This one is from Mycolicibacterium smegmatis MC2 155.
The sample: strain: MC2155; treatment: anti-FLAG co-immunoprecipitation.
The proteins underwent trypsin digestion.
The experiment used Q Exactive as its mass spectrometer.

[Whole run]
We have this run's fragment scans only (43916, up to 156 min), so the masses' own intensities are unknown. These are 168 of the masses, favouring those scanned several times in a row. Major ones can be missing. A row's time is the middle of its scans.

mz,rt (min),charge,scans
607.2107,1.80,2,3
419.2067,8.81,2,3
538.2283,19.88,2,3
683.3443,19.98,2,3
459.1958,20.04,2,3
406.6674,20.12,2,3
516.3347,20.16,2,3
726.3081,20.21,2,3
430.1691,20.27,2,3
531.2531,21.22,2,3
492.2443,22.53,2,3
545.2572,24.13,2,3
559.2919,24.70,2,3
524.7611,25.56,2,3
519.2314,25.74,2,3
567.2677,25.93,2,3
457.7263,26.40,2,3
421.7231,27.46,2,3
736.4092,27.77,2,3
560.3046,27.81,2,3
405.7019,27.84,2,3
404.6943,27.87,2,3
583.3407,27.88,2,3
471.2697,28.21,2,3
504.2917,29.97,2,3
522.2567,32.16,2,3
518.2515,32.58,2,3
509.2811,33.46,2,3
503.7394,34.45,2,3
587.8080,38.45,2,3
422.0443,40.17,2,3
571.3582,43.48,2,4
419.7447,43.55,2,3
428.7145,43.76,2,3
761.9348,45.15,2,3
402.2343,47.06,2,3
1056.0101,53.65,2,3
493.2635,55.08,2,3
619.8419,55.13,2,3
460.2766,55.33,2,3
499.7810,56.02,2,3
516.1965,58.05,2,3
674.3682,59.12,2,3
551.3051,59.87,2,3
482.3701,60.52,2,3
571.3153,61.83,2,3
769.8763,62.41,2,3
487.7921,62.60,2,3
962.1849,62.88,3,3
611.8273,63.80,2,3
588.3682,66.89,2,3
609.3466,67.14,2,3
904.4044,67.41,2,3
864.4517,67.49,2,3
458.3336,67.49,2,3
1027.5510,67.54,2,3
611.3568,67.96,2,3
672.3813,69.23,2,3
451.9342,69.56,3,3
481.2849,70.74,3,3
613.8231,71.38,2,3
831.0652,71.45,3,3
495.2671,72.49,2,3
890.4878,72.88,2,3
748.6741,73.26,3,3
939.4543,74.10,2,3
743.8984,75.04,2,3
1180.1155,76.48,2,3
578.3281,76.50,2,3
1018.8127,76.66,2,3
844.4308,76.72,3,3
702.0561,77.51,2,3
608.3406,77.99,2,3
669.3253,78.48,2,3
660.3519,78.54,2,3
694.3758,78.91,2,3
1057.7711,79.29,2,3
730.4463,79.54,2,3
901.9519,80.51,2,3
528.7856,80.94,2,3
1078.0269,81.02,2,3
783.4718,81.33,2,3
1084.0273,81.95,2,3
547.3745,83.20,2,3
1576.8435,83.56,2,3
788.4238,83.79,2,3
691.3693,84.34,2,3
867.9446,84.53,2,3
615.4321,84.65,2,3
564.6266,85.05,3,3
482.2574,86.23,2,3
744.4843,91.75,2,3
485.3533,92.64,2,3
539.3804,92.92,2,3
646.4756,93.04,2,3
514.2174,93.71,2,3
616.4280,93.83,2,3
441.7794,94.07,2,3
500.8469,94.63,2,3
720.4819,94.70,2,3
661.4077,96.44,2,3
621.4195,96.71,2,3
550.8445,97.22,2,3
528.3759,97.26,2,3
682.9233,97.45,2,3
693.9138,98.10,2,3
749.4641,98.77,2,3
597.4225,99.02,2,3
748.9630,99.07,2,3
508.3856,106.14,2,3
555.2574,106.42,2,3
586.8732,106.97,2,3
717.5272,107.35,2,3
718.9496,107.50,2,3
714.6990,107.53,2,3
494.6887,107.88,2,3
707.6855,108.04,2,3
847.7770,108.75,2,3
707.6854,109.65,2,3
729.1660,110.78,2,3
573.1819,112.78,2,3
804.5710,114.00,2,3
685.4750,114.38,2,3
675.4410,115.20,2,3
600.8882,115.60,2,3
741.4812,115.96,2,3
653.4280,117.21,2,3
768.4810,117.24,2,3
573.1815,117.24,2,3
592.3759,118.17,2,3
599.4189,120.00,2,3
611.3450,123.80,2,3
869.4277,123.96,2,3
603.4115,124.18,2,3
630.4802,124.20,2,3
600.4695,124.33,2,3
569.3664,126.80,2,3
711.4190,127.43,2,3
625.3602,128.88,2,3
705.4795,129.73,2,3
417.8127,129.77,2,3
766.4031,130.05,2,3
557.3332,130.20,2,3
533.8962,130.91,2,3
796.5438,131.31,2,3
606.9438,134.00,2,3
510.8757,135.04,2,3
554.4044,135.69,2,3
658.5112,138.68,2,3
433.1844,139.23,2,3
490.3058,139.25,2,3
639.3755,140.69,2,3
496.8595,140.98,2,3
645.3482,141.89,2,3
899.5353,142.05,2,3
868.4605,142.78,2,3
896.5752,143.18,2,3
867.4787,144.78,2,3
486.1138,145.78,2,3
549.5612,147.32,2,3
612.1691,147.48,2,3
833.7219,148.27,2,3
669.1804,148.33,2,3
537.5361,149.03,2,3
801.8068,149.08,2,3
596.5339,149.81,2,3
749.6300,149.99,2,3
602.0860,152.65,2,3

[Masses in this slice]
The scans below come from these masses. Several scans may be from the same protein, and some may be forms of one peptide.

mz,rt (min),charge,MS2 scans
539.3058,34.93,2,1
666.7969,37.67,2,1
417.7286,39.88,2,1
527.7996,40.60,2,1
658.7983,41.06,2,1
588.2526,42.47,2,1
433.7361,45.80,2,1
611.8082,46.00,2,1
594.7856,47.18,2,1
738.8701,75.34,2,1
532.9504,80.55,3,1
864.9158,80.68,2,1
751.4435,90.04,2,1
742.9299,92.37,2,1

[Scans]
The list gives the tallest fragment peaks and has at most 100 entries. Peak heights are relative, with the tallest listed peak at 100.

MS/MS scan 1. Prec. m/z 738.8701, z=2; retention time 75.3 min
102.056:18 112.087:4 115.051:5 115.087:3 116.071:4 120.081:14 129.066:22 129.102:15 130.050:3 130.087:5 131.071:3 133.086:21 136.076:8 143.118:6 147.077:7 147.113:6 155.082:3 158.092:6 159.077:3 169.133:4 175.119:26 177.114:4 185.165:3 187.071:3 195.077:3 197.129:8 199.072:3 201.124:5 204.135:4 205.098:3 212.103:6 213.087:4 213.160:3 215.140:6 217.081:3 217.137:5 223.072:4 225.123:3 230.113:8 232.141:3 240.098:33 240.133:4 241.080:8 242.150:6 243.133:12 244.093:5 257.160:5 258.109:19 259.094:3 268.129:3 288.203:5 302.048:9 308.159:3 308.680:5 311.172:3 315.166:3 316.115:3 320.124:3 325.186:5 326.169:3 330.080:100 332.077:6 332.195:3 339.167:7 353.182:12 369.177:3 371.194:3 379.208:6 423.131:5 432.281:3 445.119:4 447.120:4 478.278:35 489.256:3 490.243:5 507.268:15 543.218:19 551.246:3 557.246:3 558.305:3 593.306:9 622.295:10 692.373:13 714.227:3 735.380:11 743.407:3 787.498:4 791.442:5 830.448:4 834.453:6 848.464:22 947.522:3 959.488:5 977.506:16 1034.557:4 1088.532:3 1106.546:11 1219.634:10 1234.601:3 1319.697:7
Peak labels:
175.119  y1
478.278  y4
593.306  y5
692.373  y6
791.442  y7
848.464  y8
977.506  y9
489.256  y9(2+)
1106.546  y10
1219.634  y11
258.109  b2
371.194  b3
158.092  y1-NH3
257.160  y2-NH3
830.448  y8-H2O
959.488  y9-H2O
1088.532  y10-H2O
240.098  b2-H2O
241.080  b2-NH3
353.182  b3-H2O
102.056  a1
230.113  a2
316.115  int. EEG
320.124  int. DGF
112.087  imm. R-NH3
120.081  imm. F
Ranked matches:
1. EQLEEGVVDGFVR | firm

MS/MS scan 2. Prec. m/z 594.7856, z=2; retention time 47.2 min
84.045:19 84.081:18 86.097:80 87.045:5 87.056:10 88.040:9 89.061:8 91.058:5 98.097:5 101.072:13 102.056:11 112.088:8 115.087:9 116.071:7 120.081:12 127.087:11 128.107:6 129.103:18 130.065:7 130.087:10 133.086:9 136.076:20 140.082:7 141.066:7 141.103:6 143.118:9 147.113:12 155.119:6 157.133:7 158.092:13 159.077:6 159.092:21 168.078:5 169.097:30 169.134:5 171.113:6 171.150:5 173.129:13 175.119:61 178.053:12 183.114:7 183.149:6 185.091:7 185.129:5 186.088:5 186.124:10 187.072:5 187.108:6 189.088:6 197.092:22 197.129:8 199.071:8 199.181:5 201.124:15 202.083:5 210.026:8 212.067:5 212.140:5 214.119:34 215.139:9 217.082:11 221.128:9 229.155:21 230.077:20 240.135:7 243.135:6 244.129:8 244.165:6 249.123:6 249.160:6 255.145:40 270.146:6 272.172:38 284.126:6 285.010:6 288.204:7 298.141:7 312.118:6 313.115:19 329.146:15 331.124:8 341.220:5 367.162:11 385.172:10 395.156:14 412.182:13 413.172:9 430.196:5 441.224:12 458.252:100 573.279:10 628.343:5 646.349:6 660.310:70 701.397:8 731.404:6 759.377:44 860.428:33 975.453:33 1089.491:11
Peak labels:
175.119  y1
272.172  y2
458.252  y3
573.279  y4
660.310  y5
759.377  y6
860.428  y7
975.453  y8
1089.491  y9
214.119  b2
329.146  b3
430.196  b4
158.092  y1-NH3
255.145  y2-NH3
441.224  y3-NH3
197.092  b2-NH3
312.118  b3-NH3
412.182  b4-H2O
186.124  a2
169.097  int. VS-H2O
173.129  int. TV-CO
183.114  int. TV-H2O
187.108  int. VS
189.088  int. DT-CO
199.071  int. DT-H2O
201.124  int. TV
202.083  int. ND-CO
217.082  int. DT
230.077  int. ND
313.115  int. NDT-H2O
331.124  int. NDT
87.056  imm. N
88.040  imm. D
112.088  imm. R-NH3
159.092  imm. W
Ranked matches:
1. VNDTVSDWPR | firm

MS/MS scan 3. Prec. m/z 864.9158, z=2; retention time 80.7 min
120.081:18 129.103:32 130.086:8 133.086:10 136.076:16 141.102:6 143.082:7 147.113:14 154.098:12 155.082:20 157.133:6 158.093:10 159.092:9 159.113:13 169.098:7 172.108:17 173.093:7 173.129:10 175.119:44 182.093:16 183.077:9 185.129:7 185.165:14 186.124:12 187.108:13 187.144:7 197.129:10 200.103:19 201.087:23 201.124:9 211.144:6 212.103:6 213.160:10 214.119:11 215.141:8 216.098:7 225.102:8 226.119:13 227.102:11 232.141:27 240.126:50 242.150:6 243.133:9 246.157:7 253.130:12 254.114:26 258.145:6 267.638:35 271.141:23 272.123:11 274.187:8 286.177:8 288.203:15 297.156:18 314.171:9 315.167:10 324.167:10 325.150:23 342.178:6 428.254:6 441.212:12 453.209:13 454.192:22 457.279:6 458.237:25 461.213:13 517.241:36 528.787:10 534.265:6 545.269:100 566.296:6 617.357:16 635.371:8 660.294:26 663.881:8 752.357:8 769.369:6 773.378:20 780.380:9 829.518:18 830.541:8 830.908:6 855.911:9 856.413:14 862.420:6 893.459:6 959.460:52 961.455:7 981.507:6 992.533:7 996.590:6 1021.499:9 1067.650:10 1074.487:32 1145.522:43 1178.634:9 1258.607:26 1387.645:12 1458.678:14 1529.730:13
Peak labels:
175.119  y1
232.141  y2
458.237  y4
545.269  y5
660.294  y6
773.378  y7
959.460  y8
1074.487  y9
1145.522  y10
1258.607  y11
1387.645  y12
1458.678  y13
1529.730  y14
200.103  b2
271.141  b3
342.178  b4
158.093  y1-NH3
441.212  y4-NH3
182.093  b2-H2O
183.077  b2-NH3
253.130  b3-H2O
254.114  b3-NH3
324.167  b4-H2O
325.150  b4-NH3
453.209  b5-H2O
454.192  b5-NH3
566.296  b6-H2O
752.357  b8-H2O
172.108  a2
855.911  parent-H2O(2+)
143.082  int. AA
157.133  int. LA-CO
173.093  int. AE-CO
185.129  int. LA
201.087  int. AE
214.119  int. AAA
215.141  int. EL-CO
227.102  int. PE
243.133  int. EL
272.123  int. AAE
314.171  int. AEL
159.092  imm. W
856.413  parent-H2O(2+) isotope
Ranked matches:
1. QAAAELADWIDSPEGR | firm

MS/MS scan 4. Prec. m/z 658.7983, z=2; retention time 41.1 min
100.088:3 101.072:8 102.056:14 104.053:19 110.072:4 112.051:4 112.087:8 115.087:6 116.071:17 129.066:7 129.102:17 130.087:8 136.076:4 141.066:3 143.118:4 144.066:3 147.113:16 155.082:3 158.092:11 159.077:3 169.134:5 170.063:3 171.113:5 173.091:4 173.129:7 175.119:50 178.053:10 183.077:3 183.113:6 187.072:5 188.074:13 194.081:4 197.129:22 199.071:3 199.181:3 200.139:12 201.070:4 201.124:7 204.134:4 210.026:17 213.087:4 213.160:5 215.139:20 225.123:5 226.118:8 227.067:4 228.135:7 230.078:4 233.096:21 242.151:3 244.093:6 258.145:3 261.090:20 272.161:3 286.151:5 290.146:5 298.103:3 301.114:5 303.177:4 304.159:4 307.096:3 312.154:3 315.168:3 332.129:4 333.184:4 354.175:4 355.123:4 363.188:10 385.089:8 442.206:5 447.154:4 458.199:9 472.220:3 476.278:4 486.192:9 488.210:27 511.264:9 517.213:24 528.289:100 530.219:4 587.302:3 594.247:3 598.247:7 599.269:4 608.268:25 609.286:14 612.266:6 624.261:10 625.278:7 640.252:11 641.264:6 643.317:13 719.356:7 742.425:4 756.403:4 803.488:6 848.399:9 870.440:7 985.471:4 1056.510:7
Peak labels:
175.119  y1
303.177  y2
528.289  y4
643.317  y5
756.403  y6
870.440  y7
985.471  y8
1056.510  y9
261.090  b2
332.129  b3
447.154  b4
158.092  y1-NH3
286.151  y2-NH3
511.264  y4-NH3
233.096  a2
301.114  int. ADN
354.175  int. PQQ
101.072  imm. Q
102.056  imm. E
104.053  imm. M
112.087  imm. R-NH3
Ranked matches:
1. MEADNIDPQQR | firm

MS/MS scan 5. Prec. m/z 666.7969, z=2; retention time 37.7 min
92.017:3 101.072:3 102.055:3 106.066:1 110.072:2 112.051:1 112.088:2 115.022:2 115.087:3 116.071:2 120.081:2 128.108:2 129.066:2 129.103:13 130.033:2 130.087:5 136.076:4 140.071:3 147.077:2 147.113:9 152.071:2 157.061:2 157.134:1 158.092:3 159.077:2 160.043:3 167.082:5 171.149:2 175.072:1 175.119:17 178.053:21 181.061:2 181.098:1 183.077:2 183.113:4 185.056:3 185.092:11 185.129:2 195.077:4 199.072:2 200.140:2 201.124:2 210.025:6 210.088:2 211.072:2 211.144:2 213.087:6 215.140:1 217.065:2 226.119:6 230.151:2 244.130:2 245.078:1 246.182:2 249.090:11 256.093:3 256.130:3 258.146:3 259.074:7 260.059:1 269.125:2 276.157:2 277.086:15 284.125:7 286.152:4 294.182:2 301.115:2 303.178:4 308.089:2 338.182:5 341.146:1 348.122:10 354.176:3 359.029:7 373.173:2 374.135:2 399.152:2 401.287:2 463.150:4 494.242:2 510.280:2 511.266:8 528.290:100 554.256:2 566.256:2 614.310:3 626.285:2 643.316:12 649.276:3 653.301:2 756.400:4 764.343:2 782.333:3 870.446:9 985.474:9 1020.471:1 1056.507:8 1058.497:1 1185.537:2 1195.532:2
Against scan 4, this peptide measures about 16.00 Da heavier. Recurring here: that scan's y1, y2, y4, y5, y6, y7, y8 and y9. Moved by the same mass: scan 4's b2 to 277.086, b3 to 348.122, b4 to 463.150.
Peak labels:
175.119  y1
303.178  y2
528.290  y4
643.316  y5
756.400  y6
870.446  y7
985.474  y8
1056.507  y9
277.086  b2
348.122  b3
463.150  b4
158.092  y1-NH3
286.152  y2-NH3
510.280  y4-H2O
511.266  y4-NH3
626.285  y5-NH3
213.087  b2-CH4SO
259.074  b2-H2O
284.125  b3-CH4SO
399.152  b4-CH4SO
249.090  a2
226.119  int. PQ
301.115  int. ADN
341.146  int. DPQ
354.176  int. PQQ
101.072  imm. Q
102.055  imm. E
112.088  imm. R-NH3
Ranked matches:
1. M[+15.9949]EADNIDPQQR | firm

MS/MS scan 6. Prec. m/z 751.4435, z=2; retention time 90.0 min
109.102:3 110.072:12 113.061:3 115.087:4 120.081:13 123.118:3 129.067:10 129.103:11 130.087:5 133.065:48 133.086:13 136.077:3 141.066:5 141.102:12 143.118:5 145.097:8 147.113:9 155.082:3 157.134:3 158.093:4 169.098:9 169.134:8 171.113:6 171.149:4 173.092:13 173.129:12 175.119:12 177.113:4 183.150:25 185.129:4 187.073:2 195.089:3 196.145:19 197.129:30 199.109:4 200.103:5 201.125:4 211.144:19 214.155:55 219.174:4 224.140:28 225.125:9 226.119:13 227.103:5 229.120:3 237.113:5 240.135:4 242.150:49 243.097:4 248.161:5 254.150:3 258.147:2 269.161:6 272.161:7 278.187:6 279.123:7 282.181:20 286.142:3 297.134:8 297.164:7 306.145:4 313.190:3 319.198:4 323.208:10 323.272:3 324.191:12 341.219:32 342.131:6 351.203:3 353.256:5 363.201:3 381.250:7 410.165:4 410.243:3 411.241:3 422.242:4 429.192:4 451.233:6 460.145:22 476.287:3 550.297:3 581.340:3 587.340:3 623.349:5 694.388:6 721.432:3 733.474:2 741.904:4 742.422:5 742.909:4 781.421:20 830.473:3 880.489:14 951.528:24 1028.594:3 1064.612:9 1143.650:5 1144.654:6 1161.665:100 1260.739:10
Peak labels:
175.119  y1
363.201  y3
476.287  y4
623.349  y5
694.388  y6
781.421  y7
880.489  y8
951.528  y9
1064.612  y10
1161.665  y11
581.340  y11(2+)
1260.739  y12
242.150  b2
341.219  b3
158.093  y1-NH3
1143.650  y11-H2O
224.140  b2-H2O
225.125  b2-NH3
323.208  b3-H2O
324.191  b3-NH3
214.155  a2
143.118  int. AV-CO
157.134  int. LA-CO
169.134  int. VP-CO
171.113  int. AV
183.150  int. PL-CO
185.129  int. LA
197.129  int. VP
211.144  int. PL
240.135  int. AVS-H2O
258.147  int. AVS
282.181  int. PLA
306.145  int. SAF
381.250  int. VPLA
120.081  imm. F
1144.654  y11-H2O isotope
Ranked matches:
1. QLVPLAVSAFLTSR | firm

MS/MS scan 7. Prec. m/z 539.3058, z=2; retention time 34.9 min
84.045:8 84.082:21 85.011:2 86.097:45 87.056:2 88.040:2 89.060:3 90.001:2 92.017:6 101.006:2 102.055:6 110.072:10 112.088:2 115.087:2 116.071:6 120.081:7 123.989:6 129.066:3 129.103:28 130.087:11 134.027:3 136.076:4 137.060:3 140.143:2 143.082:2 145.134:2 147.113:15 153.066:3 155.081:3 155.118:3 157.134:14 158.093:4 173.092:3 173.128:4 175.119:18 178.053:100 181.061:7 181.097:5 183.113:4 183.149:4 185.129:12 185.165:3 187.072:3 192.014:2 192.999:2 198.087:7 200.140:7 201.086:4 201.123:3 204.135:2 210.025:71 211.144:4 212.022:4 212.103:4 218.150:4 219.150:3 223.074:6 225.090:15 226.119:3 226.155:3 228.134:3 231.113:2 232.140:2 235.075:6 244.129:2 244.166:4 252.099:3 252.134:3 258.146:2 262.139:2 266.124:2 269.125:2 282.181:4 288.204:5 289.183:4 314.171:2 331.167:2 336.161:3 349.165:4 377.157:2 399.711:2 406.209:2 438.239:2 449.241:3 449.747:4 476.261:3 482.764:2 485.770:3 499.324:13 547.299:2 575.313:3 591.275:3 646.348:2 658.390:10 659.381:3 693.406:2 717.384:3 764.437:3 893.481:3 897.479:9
Peak labels:
147.113  y1
218.150  y2
289.183  y3
499.324  y5
693.406  y7
764.437  y8
893.481  y9
482.764  y10(2+)
185.129  b2
314.171  b3
129.103  y1-H2O
130.087  y1-NH3
200.140  y2-H2O
201.123  y2-NH3
438.239  y9-H2O(2+)
157.134  a2
266.124  int. AGH
282.181  int. PLA
84.045  imm. E-H2O
84.082  imm. K-NH3
86.097  imm. L/I
102.055  imm. E
110.072  imm. H
Ranked matches:
1. LAEAGHPLAAK | firm

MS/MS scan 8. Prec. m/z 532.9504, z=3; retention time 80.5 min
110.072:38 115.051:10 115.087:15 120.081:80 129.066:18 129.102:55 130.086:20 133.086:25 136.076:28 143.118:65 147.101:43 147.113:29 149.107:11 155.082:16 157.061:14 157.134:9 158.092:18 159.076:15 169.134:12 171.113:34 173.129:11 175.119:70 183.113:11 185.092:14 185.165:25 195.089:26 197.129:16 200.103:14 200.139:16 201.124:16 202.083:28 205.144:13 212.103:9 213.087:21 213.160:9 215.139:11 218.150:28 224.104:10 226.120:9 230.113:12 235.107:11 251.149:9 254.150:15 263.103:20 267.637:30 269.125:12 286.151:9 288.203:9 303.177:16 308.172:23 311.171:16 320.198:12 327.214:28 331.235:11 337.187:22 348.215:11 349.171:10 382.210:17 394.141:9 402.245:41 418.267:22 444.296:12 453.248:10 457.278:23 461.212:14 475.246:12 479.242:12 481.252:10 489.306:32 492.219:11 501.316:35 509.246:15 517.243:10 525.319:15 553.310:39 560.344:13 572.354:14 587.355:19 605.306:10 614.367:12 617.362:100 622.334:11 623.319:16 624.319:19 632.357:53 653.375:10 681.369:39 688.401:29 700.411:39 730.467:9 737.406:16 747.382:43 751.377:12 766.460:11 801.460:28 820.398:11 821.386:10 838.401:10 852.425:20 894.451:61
Peak labels:
147.113  y1
218.150  y2
331.235  y3
418.267  y4
489.306  y5
560.344  y6
617.362  y7
688.401  y8
202.083  b2
509.246  b5
622.334  b6
751.377  b7
838.401  b8
129.102  y1-H2O
130.086  y1-NH3
200.139  y2-H2O
201.124  y2-NH3
492.219  b5-NH3
605.306  b6-NH3
820.398  b8-H2O
821.386  b8-NH3
481.252  a5
200.103  int. AAG
212.103  int. SAA-H2O
230.113  int. SAA
308.172  int. LGH
110.072  imm. H
Ranked matches:
1. SNLGHLESAAGAASLAK | firm

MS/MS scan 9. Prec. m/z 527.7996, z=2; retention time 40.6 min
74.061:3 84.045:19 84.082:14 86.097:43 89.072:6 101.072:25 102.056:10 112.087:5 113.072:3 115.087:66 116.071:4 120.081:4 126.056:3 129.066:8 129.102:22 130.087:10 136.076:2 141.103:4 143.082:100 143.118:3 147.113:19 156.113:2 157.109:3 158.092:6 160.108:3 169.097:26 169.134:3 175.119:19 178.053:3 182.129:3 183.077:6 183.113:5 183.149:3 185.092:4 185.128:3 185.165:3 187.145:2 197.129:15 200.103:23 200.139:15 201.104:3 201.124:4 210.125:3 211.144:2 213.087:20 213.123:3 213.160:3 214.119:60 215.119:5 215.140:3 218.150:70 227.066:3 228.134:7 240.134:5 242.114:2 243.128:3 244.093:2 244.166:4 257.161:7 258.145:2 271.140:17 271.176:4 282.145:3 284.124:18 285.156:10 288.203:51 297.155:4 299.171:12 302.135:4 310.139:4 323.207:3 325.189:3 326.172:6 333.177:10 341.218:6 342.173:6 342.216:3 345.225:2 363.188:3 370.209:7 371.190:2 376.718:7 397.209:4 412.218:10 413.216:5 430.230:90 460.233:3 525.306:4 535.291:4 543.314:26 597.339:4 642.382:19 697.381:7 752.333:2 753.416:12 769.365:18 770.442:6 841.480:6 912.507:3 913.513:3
Peak labels:
147.113  y1
218.150  y2
333.177  y3
430.230  y4
543.314  y5
642.382  y6
770.442  y7
841.480  y8
912.507  y9
143.082  b2
214.119  b3
285.156  b4
413.216  b5
129.102  y1-H2O
130.087  y1-NH3
200.139  y2-H2O
201.124  y2-NH3
412.218  y4-H2O
525.306  y5-H2O
753.416  y7-NH3
376.718  y7-H2O(2+)
115.087  a2
257.161  a4
183.149  int. LP-CO
185.092  int. PD-CO
185.165  int. VL-CO
200.103  int. AQ
211.144  int. LP
213.087  int. PD
213.160  int. VL
228.134  int. QV
271.140  int. AAQ
284.124  int. PDA
299.171  int. AQV
326.172  int. LPD
341.218  int. QVL
370.209  int. AAQV
397.209  int. LPDA
84.045  imm. Q-NH3
84.082  imm. K-NH3
86.097  imm. L/I
101.072  imm. Q
201.104  int. AQ isotope
913.513  y9 isotope
Ranked matches:
1. AAAAQVLPDAK | firm

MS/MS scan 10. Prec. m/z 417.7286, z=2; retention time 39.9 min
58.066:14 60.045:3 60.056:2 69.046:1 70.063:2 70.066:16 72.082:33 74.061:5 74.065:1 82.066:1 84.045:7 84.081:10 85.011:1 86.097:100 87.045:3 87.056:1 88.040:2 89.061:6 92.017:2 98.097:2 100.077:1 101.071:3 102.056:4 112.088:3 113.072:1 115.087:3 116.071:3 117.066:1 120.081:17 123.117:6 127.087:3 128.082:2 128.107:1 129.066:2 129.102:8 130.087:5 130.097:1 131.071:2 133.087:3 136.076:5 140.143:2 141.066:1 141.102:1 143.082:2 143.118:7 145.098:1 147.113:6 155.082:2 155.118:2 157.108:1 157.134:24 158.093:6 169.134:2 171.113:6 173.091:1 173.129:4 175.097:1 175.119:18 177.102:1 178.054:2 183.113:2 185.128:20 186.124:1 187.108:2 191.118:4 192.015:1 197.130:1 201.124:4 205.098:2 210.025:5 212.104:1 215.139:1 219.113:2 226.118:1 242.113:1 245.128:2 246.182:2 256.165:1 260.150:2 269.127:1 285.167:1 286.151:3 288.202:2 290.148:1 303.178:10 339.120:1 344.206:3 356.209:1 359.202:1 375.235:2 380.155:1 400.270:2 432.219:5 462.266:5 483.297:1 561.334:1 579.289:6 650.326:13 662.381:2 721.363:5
Peak labels:
175.119  y1
303.178  y2
432.219  y3
579.289  y4
290.148  y4(2+)
650.326  y5
721.363  y6
185.128  b2
256.165  b3
157.108  y1-H2O
158.093  y1-NH3
285.167  y2-H2O
286.151  y2-NH3
157.134  a2
115.087  int. AA-CO
143.082  int. AA
191.118  int. AF-CO
219.113  int. AF
84.045  imm. E-H2O
86.097  imm. L/I
101.071  imm. Q
102.056  imm. E
112.088  imm. R-NH3
120.081  imm. F
Ranked matches:
1. LAAFEQR | firm

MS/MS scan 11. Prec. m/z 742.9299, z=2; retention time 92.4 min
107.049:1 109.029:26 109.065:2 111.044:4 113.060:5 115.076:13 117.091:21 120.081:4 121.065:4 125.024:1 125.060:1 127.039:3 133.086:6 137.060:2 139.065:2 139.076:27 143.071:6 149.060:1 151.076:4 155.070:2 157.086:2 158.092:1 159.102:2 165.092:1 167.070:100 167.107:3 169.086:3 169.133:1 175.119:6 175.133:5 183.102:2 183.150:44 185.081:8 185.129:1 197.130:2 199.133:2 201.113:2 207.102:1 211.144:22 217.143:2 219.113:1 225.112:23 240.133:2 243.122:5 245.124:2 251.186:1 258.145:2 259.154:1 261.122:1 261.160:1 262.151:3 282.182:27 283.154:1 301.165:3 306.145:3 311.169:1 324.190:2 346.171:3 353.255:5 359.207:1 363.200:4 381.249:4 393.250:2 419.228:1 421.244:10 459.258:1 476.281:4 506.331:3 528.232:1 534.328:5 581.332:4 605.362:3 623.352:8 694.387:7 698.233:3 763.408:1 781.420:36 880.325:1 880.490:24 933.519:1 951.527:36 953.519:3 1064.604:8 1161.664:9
Against scan 6, the neutral mass is about 17.03 Da lighter. Recurring here: scan 6's y5, y6, y7, y8, y9, y10, y11 and y11(2+). Moved by the same mass: that scan's b3 to 324.190.
Peak labels:
175.119  y1
262.151  y2
363.200  y3
476.281  y4
623.352  y5
694.387  y6
781.420  y7
880.490  y8
951.527  y9
1064.604  y10
1161.664  y11
581.332  y11(2+)
324.190  b3
421.244  b4
534.328  b5
605.362  b6
158.092  y1-NH3
245.124  y2-NH3
346.171  y3-NH3
459.258  y4-NH3
763.408  y7-H2O
933.519  y9-H2O
197.130  a2
393.250  a4
506.331  a5
240.133  int. AVS-H2O
258.145  int. AVS
282.182  int. PLA
306.145  int. SAF
381.249  int. VPLA
419.228  int. SAFL
120.081  imm. F
Ranked matches:
1. [-17.0265]-QLVPLAVSAFLTSR | firm

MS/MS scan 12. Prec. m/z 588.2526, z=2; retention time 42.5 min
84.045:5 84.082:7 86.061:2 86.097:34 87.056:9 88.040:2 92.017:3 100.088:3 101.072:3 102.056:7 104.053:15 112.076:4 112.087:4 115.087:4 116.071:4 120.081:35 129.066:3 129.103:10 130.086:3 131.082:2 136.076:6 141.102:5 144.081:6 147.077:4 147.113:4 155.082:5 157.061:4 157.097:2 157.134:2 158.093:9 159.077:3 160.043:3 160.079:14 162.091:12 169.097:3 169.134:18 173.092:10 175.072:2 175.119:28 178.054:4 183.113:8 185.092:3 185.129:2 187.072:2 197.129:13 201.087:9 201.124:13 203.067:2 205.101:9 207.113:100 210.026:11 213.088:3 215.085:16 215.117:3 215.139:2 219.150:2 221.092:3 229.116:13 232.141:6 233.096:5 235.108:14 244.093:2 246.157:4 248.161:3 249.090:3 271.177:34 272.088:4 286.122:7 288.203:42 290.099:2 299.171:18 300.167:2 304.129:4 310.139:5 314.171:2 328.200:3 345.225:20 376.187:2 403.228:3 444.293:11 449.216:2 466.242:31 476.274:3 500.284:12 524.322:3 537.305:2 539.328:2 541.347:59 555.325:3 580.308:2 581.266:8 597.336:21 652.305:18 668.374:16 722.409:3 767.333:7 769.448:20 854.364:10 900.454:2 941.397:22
Peak labels:
175.119  y1
246.157  y2
466.242  y4
581.266  y5
652.305  y6
767.333  y7
854.364  y8
941.397  y9
235.108  b2
158.093  y1-NH3
449.216  y4-NH3
304.129  b3-H2O
207.113  a2
244.093  int. ADG
272.088  int. SSD-H2O
290.099  int. SSD
88.040  imm. D
112.087  imm. R-NH3
120.081  imm. F
136.076  imm. Y
Ranked matches:
1. SFSSDADGYAR | firm

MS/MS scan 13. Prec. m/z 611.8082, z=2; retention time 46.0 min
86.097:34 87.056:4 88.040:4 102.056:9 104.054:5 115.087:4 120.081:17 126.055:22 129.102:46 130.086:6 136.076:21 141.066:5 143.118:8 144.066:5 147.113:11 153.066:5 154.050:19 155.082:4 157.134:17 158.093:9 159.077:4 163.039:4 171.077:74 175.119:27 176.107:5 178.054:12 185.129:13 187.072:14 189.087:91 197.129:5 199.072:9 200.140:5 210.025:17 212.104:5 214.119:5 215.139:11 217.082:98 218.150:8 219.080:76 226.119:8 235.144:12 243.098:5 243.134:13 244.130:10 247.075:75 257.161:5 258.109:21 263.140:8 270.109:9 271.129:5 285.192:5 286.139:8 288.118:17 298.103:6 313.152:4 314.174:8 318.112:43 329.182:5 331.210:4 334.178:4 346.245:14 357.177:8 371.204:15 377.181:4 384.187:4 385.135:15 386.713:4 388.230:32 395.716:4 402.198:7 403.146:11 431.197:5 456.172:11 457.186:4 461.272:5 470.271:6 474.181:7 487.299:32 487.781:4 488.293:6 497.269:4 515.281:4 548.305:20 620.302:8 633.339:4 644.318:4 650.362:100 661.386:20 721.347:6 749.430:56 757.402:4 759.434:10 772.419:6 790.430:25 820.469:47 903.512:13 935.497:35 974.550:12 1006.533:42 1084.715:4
Peak labels:
175.119  y1
331.210  y3
388.230  y4
487.299  y5
650.362  y6
749.430  y7
820.469  y8
935.497  y9
1006.533  y10
217.082  b2
288.118  b3
403.146  b4
474.181  b5
158.093  y1-NH3
257.161  y2-NH3
371.204  y4-NH3
470.271  y5-NH3
633.339  y6-NH3
199.072  b2-H2O
270.109  b3-H2O
385.135  b4-H2O
456.172  b5-H2O
189.087  a2
159.077  int. AD-CO
187.072  int. AD
214.119  int. VGG
235.144  int. VY-CO
258.109  int. ADA
263.140  int. VY
286.139  int. DAV
334.178  int. AVY
357.177  int. ADAV
377.181  int. YVGG
88.040  imm. D
102.056  imm. E
136.076  imm. Y
Ranked matches:
1. SEADAVYVGGVR | firm

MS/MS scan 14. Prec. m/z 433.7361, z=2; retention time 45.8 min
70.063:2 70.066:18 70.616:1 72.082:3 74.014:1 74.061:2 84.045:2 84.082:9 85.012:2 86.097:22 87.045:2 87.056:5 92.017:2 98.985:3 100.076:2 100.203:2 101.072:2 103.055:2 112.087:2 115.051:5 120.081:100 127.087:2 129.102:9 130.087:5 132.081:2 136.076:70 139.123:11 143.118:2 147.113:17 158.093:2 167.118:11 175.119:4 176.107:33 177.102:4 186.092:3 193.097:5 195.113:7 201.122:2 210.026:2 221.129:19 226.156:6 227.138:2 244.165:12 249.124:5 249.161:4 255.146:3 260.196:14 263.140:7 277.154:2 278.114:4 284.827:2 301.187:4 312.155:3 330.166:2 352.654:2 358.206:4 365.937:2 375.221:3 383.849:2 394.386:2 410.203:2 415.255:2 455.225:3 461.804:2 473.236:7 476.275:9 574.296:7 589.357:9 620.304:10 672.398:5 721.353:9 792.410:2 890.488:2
Peak labels:
147.113  y1
260.196  y2
375.221  y3
476.275  y4
589.357  y5
115.051  b2
278.114  b3
129.102  y1-H2O
130.087  y1-NH3
792.410  y7-NH3
87.056  a2
312.155  int. LTD-H2O
330.166  int. LTD
74.061  imm. T
84.082  imm. K-NH3
86.097  imm. L/I
136.076  imm. Y
Ranked matches:
1. GGYLTDIK | firm

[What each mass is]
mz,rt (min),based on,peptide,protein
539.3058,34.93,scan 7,LAEAGHPLAAK,pks13
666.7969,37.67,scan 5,M[+15.9949]EADNIDPQQR,pks13
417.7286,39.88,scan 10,LAAFEQR,pks13
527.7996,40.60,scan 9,AAAAQVLPDAK,pks13
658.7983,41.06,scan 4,MEADNIDPQQR,pks13
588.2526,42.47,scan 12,SFSSDADGYAR,pks13
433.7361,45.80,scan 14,GGYLTDIK,pks13
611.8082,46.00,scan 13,SEADAVYVGGVR,pks13
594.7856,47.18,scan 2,VNDTVSDWPR,pks13
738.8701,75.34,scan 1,EQLEEGVVDGFVR,pks13
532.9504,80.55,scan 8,SNLGHLESAAGAASLAK,pks13
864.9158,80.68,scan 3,QAAAELADWIDSPEGR,pks13
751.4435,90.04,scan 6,QLVPLAVSAFLTSR,pks13
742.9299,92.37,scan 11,[-17.0265]-QLVPLAVSAFLTSR,pks13

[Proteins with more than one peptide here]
- Scans 1, 2, 3, 4, 5, 6, 7, 8, 9, 10, 11, 12, 13 and 14: 12 peptides of Polyketide synthase PKS13 (pks13, I7FMV0). These scans cover residues 182-189, 201-211, 346-356, 464-480, 512-521, 568-579, 638-651, 654-669, 1137-1154, 1378-1388 and 1554-1566 of its 1841 residues.